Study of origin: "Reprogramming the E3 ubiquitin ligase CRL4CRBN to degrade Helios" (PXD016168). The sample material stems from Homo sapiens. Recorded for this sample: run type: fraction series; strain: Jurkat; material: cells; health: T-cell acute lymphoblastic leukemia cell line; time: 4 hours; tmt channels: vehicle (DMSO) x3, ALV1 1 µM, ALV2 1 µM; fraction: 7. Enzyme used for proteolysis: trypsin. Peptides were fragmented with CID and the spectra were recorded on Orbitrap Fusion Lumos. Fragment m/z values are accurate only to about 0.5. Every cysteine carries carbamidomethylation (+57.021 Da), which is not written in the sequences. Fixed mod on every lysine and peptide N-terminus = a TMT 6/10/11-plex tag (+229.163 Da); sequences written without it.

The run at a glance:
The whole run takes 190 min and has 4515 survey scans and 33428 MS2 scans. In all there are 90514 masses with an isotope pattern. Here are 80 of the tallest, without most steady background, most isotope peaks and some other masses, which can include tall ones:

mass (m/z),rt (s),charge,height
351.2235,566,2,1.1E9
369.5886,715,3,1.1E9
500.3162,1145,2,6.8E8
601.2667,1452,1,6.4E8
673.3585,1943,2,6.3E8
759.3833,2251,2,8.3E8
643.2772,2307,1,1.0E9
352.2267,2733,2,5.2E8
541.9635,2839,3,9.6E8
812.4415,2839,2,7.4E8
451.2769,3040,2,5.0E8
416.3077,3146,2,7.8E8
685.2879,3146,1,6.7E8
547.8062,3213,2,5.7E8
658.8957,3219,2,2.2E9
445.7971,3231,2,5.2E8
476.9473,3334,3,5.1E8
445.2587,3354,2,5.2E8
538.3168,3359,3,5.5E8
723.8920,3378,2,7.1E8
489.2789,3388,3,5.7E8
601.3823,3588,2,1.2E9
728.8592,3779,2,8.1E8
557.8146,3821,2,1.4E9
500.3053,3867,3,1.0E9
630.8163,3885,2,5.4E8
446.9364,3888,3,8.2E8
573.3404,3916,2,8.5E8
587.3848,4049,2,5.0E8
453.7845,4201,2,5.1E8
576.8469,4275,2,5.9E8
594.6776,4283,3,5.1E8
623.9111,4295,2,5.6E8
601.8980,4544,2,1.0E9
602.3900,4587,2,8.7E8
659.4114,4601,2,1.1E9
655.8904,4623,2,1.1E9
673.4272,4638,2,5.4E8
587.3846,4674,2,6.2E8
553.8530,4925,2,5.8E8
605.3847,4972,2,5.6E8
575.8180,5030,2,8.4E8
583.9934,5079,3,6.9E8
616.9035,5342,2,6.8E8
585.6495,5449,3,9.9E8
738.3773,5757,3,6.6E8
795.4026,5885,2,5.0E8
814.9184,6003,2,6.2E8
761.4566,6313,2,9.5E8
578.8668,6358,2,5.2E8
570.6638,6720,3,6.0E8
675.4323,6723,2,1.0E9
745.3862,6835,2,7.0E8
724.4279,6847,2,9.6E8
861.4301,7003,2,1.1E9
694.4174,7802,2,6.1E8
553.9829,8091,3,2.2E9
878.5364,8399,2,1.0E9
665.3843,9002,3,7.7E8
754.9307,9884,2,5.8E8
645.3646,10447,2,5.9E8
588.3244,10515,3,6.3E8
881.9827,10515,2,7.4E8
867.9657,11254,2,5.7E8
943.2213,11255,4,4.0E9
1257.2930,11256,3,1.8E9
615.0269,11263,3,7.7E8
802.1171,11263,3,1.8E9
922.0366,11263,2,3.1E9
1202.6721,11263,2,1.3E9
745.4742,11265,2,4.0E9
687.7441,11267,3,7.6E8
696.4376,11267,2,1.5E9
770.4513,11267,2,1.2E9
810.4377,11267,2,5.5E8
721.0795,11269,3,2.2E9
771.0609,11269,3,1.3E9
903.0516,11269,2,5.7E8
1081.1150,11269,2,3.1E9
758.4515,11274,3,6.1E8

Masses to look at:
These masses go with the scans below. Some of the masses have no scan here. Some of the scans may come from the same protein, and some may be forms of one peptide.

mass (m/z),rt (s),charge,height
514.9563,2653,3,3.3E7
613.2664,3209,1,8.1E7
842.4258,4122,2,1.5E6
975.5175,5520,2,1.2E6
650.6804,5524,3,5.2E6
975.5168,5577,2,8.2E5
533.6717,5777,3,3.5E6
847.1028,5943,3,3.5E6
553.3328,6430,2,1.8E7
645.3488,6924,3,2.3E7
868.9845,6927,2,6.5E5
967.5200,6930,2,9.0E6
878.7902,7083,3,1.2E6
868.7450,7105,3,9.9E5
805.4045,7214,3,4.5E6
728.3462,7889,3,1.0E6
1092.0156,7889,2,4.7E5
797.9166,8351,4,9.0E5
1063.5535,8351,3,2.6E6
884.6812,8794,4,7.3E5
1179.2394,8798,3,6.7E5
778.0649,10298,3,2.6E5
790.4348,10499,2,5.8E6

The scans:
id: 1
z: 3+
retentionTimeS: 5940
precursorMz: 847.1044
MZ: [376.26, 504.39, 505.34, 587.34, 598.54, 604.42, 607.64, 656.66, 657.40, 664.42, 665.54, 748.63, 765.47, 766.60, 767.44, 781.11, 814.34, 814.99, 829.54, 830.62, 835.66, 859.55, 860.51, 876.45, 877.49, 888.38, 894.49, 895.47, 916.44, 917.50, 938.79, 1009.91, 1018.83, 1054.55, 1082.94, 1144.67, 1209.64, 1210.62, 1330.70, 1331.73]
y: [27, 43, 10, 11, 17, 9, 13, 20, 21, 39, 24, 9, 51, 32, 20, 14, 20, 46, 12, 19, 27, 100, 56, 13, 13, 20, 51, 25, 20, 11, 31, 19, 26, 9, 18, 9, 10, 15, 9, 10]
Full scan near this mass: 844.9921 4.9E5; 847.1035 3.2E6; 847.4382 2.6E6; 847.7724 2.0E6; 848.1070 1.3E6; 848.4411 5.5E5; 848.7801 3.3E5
Best hit: VQSDSLPSTSVDSLETCQK 0.99
Protein: Sentrin-specific protease 7 (SENP7, Q9BQF6)
Peak identities: 376.26 y1; 504.39 y2; 505.34 y2 iso1; 607.64 b10-H2O^2; 664.42 y3; 765.47 y4; 766.60 y4 iso1; 859.55 b6; 860.51 b6 iso1; 876.45 y5-H2O; 888.38 b15^2 or y14-H2O^2; 894.49 y5; 895.47 y5 iso1; 938.79 b16^2; 1018.83 b17^2; 1082.94 b18^2; 1144.67 b9; 1209.64 y8; 1330.70 b11

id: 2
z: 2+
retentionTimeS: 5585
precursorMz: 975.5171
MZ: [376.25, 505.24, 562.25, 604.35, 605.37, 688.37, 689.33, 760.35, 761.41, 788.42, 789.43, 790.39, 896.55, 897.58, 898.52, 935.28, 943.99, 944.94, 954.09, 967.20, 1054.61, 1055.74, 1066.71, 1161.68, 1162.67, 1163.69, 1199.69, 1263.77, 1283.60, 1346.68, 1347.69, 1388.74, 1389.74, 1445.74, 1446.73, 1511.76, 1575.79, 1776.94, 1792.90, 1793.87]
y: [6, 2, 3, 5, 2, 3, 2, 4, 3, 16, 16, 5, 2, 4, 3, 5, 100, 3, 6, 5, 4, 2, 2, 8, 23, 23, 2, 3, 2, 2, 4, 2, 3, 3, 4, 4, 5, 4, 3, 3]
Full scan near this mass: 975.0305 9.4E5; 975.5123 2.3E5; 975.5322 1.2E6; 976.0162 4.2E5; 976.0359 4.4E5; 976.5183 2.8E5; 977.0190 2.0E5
Best hit: EQSNPSM[Oxidation]VLDIDK 0.75 or DSAQNCTRAINNK 0.05
Protein: Rho-associated protein kinase 1 (ROCK1, Q13464), if the peptide is right
Peak identities for the leading candidate: 376.25 y1; 604.35 y3; 605.37 y3 iso1; 688.37 b4; 689.33 b4 iso1; 1346.68 b10; 1445.74 y11-H2O; 1446.73 y11-NH3

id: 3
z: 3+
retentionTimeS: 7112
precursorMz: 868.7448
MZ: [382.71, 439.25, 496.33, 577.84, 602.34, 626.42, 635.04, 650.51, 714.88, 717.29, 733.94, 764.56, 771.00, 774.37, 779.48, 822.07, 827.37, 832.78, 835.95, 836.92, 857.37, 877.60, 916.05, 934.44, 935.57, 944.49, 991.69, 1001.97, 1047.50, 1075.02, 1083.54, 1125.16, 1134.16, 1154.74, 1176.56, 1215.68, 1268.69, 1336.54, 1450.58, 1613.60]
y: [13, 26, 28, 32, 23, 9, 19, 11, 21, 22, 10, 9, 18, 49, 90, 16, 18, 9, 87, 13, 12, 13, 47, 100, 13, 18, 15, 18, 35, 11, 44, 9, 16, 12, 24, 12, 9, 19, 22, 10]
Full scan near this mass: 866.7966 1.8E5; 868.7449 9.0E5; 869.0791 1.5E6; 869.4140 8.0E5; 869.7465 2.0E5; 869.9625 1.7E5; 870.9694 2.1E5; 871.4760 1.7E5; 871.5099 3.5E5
Best hit: LHGLNINYNCEICGN[Deamidated]YTYR 0.98
Protein: Splicing factor 3A subunit 3 (SF3A3, Q12874)
Peak identities: 382.71 b5^2; 439.25 y3; 496.33 b7^2; 577.84 b8^2; 602.34 y4; 635.04 b9^2; 650.51 b4; 714.88 b10^2; 717.29 y5; 764.56 b5; 774.37 y6; 779.48 b11^2; 835.95 b12^2; 877.60 b6; 916.05 b13^2; 934.44 y7; 935.57 y7 iso1; 944.49 b14^2; 991.69 b7; 1001.97 b15^2; 1047.50 y8; 1083.54 b16^2; 1125.16 b17-H2O^2; 1134.16 b17^2; 1154.74 b8; 1176.56 y9; 1215.68 b18^2; 1268.69 b9; 1336.54 y10; 1450.58 y11; 1613.60 y12

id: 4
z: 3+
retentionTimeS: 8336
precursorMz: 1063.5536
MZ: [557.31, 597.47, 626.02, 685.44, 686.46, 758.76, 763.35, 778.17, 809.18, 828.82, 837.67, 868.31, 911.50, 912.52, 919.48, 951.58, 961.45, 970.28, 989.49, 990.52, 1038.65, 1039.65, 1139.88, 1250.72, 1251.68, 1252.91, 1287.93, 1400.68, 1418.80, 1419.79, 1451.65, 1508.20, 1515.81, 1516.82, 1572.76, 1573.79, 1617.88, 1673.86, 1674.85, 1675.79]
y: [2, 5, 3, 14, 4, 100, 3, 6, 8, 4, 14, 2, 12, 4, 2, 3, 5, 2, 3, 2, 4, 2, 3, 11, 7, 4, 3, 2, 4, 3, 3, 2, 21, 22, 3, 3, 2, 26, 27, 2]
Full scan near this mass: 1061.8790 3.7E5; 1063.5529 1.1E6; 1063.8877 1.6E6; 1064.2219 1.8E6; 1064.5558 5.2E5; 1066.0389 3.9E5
Best hit: GQAAQPEPSTGFTATPPAPDSPQEPLVLR 0.90
Protein: Transmembrane and ubiquitin-like domain-containing protein 1 (TMUB1, Q9BVT8)
Peak identities: 557.31 b4; 597.47 y5; 626.02 y11^2; 685.44 b5; 686.46 b5 iso1; 758.76 y14^2; 809.18 y15^2; 837.67 b15^2; 911.50 b7; 912.52 b7 iso1; 951.58 y8; 970.28 b18^2; 1038.65 y9; 1039.65 y9 iso1; 1139.88 y22^2; 1250.72 y11; 1251.68 y11 iso1; 1400.68 b12; 1418.80 y13; 1419.79 y13 iso1; 1515.81 y14; 1516.82 y14 iso1; 1572.76 b14; 1573.79 b14 iso1; 1673.86 b15; 1674.85 b15 iso1

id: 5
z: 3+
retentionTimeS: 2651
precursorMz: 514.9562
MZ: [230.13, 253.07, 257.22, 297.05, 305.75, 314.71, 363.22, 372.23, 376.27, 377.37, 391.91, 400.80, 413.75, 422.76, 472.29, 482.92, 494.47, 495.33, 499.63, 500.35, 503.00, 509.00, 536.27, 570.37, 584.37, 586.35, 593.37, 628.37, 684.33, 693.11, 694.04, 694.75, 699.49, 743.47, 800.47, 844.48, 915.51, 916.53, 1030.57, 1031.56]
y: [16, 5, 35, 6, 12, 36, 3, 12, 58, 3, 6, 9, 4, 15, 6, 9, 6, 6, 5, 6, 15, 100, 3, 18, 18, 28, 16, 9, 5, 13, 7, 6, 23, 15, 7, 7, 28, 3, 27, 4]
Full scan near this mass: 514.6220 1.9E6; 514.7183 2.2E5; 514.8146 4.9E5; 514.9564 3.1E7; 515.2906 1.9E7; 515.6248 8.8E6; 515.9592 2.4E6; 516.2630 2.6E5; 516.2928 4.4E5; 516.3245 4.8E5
Best hit: LENITDDHK 0.99
Protein: Interferon-induced protein with tetratricopeptide repeats 5 (IFIT5, Q13325)
Peak identities: 257.22 y2^2; 314.71 y3^2; 363.22 y4-H2O^2; 372.23 y4^2; 376.27 y1; 377.37 y1 iso1; 391.91 b5-H2O^2; 400.80 b5^2; 413.75 y5-H2O^2; 422.76 y5^2; 472.29 b2; 509.00 parent-H2O^3; 536.27 y7^2; 584.37 b8^2; 586.35 b3; 628.37 y3; 699.49 b4; 743.47 y4; 800.47 b5; 844.48 y5; 915.51 b6; 916.53 b6 iso1; 1030.57 b7; 1031.56 b7 iso1

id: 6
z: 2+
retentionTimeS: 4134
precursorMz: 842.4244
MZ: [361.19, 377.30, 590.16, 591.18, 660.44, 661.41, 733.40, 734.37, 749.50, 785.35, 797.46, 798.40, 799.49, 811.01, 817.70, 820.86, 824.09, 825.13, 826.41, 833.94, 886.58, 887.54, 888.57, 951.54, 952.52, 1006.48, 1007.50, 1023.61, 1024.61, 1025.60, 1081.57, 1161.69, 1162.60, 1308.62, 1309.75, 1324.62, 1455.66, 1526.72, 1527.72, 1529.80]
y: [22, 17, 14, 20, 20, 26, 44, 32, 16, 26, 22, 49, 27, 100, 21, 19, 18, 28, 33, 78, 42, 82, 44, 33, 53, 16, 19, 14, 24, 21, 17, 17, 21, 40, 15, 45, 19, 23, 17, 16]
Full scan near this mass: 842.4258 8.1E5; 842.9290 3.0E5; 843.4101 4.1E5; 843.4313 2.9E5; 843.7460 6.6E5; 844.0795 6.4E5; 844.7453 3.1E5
Best hit: FTSLASDEQDSVR 0.65
Protein: Serine/threonine-protein phosphatase 2A 65 kDa regulatory subunit A beta isoform (PPP2R1B, P30154), if the peptide is right
Peak identities: 361.19 y3; 377.30 b1; 660.44 b4-H2O; 733.40 y6; 749.50 b5; 951.54 b7; 1006.48 y9

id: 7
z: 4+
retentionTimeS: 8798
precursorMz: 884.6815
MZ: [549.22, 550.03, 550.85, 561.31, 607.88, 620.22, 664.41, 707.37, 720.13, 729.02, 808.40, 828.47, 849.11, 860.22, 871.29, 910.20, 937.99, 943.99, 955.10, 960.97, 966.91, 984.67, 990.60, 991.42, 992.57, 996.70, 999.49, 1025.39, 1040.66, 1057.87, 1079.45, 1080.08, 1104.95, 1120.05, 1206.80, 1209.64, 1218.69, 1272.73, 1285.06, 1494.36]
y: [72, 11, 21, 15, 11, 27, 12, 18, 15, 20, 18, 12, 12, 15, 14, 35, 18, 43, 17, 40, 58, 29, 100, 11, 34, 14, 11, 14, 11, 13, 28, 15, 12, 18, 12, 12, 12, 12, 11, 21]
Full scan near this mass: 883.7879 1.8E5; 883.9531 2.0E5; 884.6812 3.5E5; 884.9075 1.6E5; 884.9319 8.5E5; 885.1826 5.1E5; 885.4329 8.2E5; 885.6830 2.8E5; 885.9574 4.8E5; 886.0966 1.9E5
Best hit: EVGGQGAGNTGGLEPVHPASLPDSSLATSAPLCC 0.90
Protein: Interferon regulatory factor 2-binding protein 2 (IRF2BP2, Q7Z5L9)
Peak identities: 549.22 y4; 550.03 y4 iso1; 620.22 y5; 707.37 y6; 729.02 b14^2; 808.40 y7; 828.47 b7; 943.99 b18^2; 992.57 y9; 999.49 b9; 1040.66 y20^2; 1079.45 y10; 1104.95 y21^2; 1209.64 y24-H2O^2; 1218.69 y24^2; 1272.73 b25^2; 1494.36 b30^2

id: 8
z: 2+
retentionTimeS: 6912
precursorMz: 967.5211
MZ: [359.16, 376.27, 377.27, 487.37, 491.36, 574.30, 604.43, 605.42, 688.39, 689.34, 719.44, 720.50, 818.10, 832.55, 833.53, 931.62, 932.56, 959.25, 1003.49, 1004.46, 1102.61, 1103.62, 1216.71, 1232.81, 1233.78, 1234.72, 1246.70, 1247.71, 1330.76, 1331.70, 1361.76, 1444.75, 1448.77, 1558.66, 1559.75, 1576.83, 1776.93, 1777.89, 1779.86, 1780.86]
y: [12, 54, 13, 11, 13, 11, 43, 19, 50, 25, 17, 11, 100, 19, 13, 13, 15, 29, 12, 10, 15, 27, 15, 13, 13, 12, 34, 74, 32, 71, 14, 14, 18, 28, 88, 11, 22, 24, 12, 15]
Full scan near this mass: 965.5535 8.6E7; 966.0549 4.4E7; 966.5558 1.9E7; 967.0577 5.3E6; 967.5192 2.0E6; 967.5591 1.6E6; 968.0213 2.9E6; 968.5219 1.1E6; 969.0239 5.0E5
Best hit: EQSNPSMVLDIDK 0.99
Protein: Rho-associated protein kinase 1 (ROCK1, Q13464)
Peak identities: 359.16 b1; 376.27 y1; 377.27 y1 iso1; 487.37 b2; 491.36 y2; 574.30 b3; 604.43 y3; 605.42 y3 iso1; 688.39 b4; 689.34 b4 iso1; 719.44 y4; 832.55 y5; 833.53 y5 iso1; 931.62 y6; 1003.49 b7; 1102.61 b8; 1246.70 y9; 1330.76 b10; 1558.66 b12

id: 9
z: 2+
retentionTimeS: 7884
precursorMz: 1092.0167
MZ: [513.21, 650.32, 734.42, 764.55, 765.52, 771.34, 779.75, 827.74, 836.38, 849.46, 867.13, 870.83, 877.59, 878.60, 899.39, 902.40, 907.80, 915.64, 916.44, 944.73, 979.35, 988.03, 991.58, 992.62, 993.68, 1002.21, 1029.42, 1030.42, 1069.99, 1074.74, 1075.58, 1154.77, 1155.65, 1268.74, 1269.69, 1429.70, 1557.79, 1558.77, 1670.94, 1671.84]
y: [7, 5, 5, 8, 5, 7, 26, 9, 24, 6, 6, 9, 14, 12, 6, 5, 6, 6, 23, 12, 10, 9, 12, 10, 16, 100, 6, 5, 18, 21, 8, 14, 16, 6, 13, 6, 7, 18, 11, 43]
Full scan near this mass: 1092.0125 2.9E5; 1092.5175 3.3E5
Relative to scan 3, this peptide measures about 421.19 Da lighter. The peaks in common include that scan's b5, b6, b7, b8, b9 and b14^2. Moved by the same mass: scan 3's y7 to 513.21 (y4 here), y11 to 1029.42 (y8 here).
Best hit: LHGLNINYNCEICGNY 0.99
Protein: Splicing factor 3A subunit 3 (SF3A3, Q12874)
Peak identities: 513.21 y4; 764.55 b5; 765.52 b5 iso1; 849.46 a6; 877.59 b6; 944.73 b14^2; 991.58 b7; 1029.42 y8; 1030.42 y8 iso1; 1154.77 b8; 1268.74 b9; 1557.79 b11; 1670.94 b12

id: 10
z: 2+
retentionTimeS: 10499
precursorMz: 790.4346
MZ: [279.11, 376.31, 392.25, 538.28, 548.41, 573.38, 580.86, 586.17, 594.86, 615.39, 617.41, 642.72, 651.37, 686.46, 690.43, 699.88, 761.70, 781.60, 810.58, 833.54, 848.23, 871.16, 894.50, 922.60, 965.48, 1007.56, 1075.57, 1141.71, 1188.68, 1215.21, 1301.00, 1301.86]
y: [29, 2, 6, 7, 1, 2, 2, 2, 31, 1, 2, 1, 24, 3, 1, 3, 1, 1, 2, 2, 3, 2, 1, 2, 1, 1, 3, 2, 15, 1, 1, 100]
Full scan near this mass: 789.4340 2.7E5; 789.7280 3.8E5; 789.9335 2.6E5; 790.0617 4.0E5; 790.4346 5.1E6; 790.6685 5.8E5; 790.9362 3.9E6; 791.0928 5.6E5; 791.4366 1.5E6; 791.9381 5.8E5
Best hit: ETIIM[Oxidation]NQILPY 0.99
Protein: Serine/threonine-protein phosphatase 2A 65 kDa regulatory subunit A beta isoform (PPP2R1B, P30154)
Peak identities: 279.11 y2; 392.25 y3; 573.38 b3; 686.46 b4; 833.54 b5; 1075.57 b7; 1188.68 b8; 1301.86 b9

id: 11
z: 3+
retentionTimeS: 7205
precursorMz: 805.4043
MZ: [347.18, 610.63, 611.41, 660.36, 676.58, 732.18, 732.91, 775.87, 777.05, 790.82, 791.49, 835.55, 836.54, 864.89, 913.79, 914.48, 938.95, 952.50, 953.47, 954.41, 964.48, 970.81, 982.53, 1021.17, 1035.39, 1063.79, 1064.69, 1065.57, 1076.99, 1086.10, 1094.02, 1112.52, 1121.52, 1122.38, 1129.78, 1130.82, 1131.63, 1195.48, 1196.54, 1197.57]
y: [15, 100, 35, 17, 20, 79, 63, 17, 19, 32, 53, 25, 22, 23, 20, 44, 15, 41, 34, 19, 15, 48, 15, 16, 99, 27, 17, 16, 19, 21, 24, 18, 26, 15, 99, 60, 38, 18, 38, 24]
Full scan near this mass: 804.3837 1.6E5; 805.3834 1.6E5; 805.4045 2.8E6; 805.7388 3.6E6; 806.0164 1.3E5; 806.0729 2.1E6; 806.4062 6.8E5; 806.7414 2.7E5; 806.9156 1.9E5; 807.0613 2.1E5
Best hit: GCVNYEGADRVEFVIETAR 0.99
Protein: Interferon regulatory factor 2-binding protein 2 (IRF2BP2, Q7Z5L9)
Peak identities: 347.18 y3; 610.63 y10^2; 660.36 b4; 676.58 b10^2; 732.18 y13^2; 790.82 b12^2; 835.55 y7; 913.79 b14^2; 952.50 b6; 964.48 y8; 1063.79 y9; 1195.48 b9

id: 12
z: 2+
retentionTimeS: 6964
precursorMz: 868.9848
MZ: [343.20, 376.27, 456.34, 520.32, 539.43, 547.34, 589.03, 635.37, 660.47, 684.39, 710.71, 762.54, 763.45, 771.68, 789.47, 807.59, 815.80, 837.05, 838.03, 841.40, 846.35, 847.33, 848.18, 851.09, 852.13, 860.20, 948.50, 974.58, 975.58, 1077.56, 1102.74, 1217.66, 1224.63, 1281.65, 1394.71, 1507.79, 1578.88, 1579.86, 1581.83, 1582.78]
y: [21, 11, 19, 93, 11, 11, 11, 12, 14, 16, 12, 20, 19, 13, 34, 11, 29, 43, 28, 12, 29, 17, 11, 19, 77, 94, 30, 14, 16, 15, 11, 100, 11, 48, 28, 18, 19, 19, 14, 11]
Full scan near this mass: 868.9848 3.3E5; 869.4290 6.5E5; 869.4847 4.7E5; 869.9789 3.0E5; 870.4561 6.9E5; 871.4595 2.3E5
Best hit: LLGFEANGAN[Deamidated]GSK 0.99
Protein: Interferon regulatory factor 2-binding protein 2 (IRF2BP2, Q7Z5L9)
Peak identities: 343.20 b1; 376.27 y1; 456.34 b2; 520.32 y3; 539.43 y9^2; 635.37 y4; 660.47 b4; 763.45 y6; 789.47 b5; 860.20 parent-H2O^2; 948.50 y8; 974.58 b7; 1077.56 y9; 1102.74 b9; 1217.66 b10; 1224.63 y10; 1281.65 y11; 1394.71 y12

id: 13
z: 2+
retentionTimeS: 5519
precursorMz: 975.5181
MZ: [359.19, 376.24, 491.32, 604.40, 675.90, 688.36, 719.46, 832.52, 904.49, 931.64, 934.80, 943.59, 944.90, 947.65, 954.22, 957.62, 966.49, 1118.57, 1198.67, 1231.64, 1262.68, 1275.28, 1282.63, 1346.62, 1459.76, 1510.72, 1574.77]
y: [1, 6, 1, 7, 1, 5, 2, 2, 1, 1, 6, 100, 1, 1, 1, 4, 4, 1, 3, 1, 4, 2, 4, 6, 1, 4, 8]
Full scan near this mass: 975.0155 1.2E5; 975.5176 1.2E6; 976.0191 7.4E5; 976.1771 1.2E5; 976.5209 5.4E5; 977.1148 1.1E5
Against scan 8, the neutral mass is about 15.99 Da heavier. The peaks in common include that scan's b4, y1, y2, y3, y4 and y5. Shifted by that mass: that scan's b8 to 1118.57, b10 to 1346.62, y9 to 1262.68.
Best hit: EQSNPSM[Oxidation]VLDIDK 0.99
Protein: Rho-associated protein kinase 1 (ROCK1, Q13464)
Peak identities: 376.24 y1; 491.32 y2; 604.40 y3; 688.36 b4; 719.46 y4; 832.52 y5; 966.49 parent-H2O^2; 1118.57 b8; 1231.64 b9; 1262.68 y9; 1346.62 b10; 1459.76 b11

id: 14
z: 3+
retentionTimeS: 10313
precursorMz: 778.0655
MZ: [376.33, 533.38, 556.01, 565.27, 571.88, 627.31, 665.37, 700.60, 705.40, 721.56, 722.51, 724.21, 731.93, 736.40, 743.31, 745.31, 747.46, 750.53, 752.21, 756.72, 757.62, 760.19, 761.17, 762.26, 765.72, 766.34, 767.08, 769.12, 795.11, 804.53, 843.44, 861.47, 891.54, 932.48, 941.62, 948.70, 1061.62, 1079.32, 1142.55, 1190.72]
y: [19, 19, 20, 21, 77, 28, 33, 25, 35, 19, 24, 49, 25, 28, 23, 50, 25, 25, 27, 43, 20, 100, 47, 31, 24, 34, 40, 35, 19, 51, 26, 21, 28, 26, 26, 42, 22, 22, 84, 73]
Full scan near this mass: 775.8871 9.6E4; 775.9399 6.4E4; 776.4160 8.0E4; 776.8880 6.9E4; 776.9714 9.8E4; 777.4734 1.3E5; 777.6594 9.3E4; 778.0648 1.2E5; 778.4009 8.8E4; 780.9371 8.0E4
Best hit: LQYAVSGLEPLAW[Dioxidation]SEDHR 0.85
Protein: General transcription factor 3C polypeptide 4 (GTF3C4, Q9UKN8)
Peak identities: 571.88 y9^2; 627.31 y10-H2O^2; 705.40 b4; 721.56 y12^2; 736.40 b12^2; 804.53 b5; 843.44 y6-H2O; 861.47 y6; 891.54 b6; 932.48 y7; 948.70 b7; 1061.62 b8; 1142.55 y9; 1190.72 b9

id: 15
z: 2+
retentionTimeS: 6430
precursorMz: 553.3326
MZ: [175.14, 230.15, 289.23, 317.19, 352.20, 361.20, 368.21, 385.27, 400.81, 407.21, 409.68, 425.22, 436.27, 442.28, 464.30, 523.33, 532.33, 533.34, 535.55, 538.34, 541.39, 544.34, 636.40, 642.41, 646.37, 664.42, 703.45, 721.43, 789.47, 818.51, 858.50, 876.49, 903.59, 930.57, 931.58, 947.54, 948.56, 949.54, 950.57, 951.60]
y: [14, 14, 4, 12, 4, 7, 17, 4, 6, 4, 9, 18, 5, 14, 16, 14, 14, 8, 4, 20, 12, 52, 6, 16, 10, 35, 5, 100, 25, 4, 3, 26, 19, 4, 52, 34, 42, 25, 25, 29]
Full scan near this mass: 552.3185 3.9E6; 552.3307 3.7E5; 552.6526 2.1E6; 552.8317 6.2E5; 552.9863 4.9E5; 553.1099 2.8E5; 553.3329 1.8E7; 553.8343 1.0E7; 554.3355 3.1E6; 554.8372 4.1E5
Best hit: SFSLGPLR 0.99
Protein: Interferon-induced protein with tetratricopeptide repeats 5 (IFIT5, Q13325)
Peak identities: 175.14 y1; 289.23 a1; 317.19 b1; 368.21 y3-NH3; 385.27 y3; 425.22 y4-NH3; 436.27 a2; 442.28 y4; 464.30 b2; 523.33 a3; 538.34 y5-NH3; 544.34 parent-H2O^2; 636.40 a4; 642.41 y6; 646.37 b4-H2O; 664.42 b4; 703.45 b5-H2O; 721.43 b5; 789.47 y7; 818.51 b6; 903.59 a7; 931.58 b7

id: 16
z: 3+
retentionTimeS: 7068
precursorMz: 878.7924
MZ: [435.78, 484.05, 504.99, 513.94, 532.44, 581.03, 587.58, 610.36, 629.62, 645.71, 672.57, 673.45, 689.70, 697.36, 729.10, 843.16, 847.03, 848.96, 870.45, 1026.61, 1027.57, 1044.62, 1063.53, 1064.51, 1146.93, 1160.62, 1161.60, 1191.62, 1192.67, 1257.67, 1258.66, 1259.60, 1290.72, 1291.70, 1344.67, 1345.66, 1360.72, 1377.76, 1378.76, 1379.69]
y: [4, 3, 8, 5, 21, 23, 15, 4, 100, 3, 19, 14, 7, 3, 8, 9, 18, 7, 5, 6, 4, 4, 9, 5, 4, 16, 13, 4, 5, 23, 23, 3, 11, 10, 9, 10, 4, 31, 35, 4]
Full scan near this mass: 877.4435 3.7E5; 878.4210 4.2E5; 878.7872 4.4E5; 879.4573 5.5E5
Best hit: IPMTPTSSFVSPPPPTASPHSNR 0.99
Protein: Interferon regulatory factor 2-binding protein 2 (IRF2BP2, Q7Z5L9)
Peak identities: 532.44 y10^2; 581.03 y11^2; 610.36 y5; 629.62 y12^2; 672.57 b4 or y13^2; 697.36 y6; 729.10 b12-H2O^2; 870.45 b6; 1026.61 b8-H2O; 1027.57 b8-H2O iso1; 1044.62 b8; 1063.53 y10; 1064.51 y10 iso1; 1160.62 y11; 1161.60 y11 iso1; 1191.62 b9; 1257.67 y12; 1290.72 b10; 1291.70 b10 iso1; 1344.67 y13; 1377.76 b11

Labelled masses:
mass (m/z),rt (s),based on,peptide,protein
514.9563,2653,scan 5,LENITDDHK,IFIT5
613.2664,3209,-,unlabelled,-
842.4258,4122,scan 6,FTSLASDEQDSVR (uncertain),"PPP2R1B, if the peptide is right"
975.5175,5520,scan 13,EQSNPSM[Oxidation]VLDIDK,ROCK1
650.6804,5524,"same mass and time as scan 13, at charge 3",EQSNPSM[Oxidation]VLDIDK,ROCK1
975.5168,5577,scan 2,EQSNPSM[Oxidation]VLDIDK (uncertain),"ROCK1, if the peptide is right"
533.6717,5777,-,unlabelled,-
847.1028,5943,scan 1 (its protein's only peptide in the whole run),VQSDSLPSTSVDSLETCQK,SENP7 (rests on one peptide)
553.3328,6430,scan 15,SFSLGPLR,IFIT5
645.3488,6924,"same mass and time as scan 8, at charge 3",EQSNPSMVLDIDK,ROCK1
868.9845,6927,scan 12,LLGFEANGAN[Deamidated]GSK,IRF2BP2
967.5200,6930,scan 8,EQSNPSMVLDIDK,ROCK1
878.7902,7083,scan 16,IPMTPTSSFVSPPPPTASPHSNR,IRF2BP2
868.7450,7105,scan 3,LHGLNINYNCEICGN[Deamidated]YTYR,SF3A3
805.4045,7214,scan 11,GCVNYEGADRVEFVIETAR,IRF2BP2
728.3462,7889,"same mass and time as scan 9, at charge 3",LHGLNINYNCEICGNY,SF3A3
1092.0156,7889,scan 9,LHGLNINYNCEICGNY,SF3A3
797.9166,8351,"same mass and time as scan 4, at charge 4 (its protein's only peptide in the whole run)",GQAAQPEPSTGFTATPPAPDSPQEPLVLR,TMUB1 (rests on one peptide)
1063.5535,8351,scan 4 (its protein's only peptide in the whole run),GQAAQPEPSTGFTATPPAPDSPQEPLVLR,TMUB1 (rests on one peptide)
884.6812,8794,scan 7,EVGGQGAGNTGGLEPVHPASLPDSSLATSAPLCC,IRF2BP2
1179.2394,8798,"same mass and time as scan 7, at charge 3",EVGGQGAGNTGGLEPVHPASLPDSSLATSAPLCC,IRF2BP2
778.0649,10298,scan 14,LQYAVSGLEPLAW[Dioxidation]SEDHR,GTF3C4
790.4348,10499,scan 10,ETIIM[Oxidation]NQILPY,PPP2R1B

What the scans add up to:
- Scans 3 and 9: 2 peptides of Splicing factor 3A subunit 3 (SF3A3, Q12874). These scans cover residues 399-417 of its 501 residues.
- Scans 5 and 15: 2 peptides of Interferon-induced protein with tetratricopeptide repeats 5 (IFIT5, Q13325). These scans cover residues 198-205 and 367-375 of its 482 residues.
- Scans 7, 11, 12 and 16: 4 peptides of Interferon regulatory factor 2-binding protein 2 (IRF2BP2, Q7Z5L9). These scans cover residues 39-57, 336-348, 389-411 and 473-506 of its 587 residues.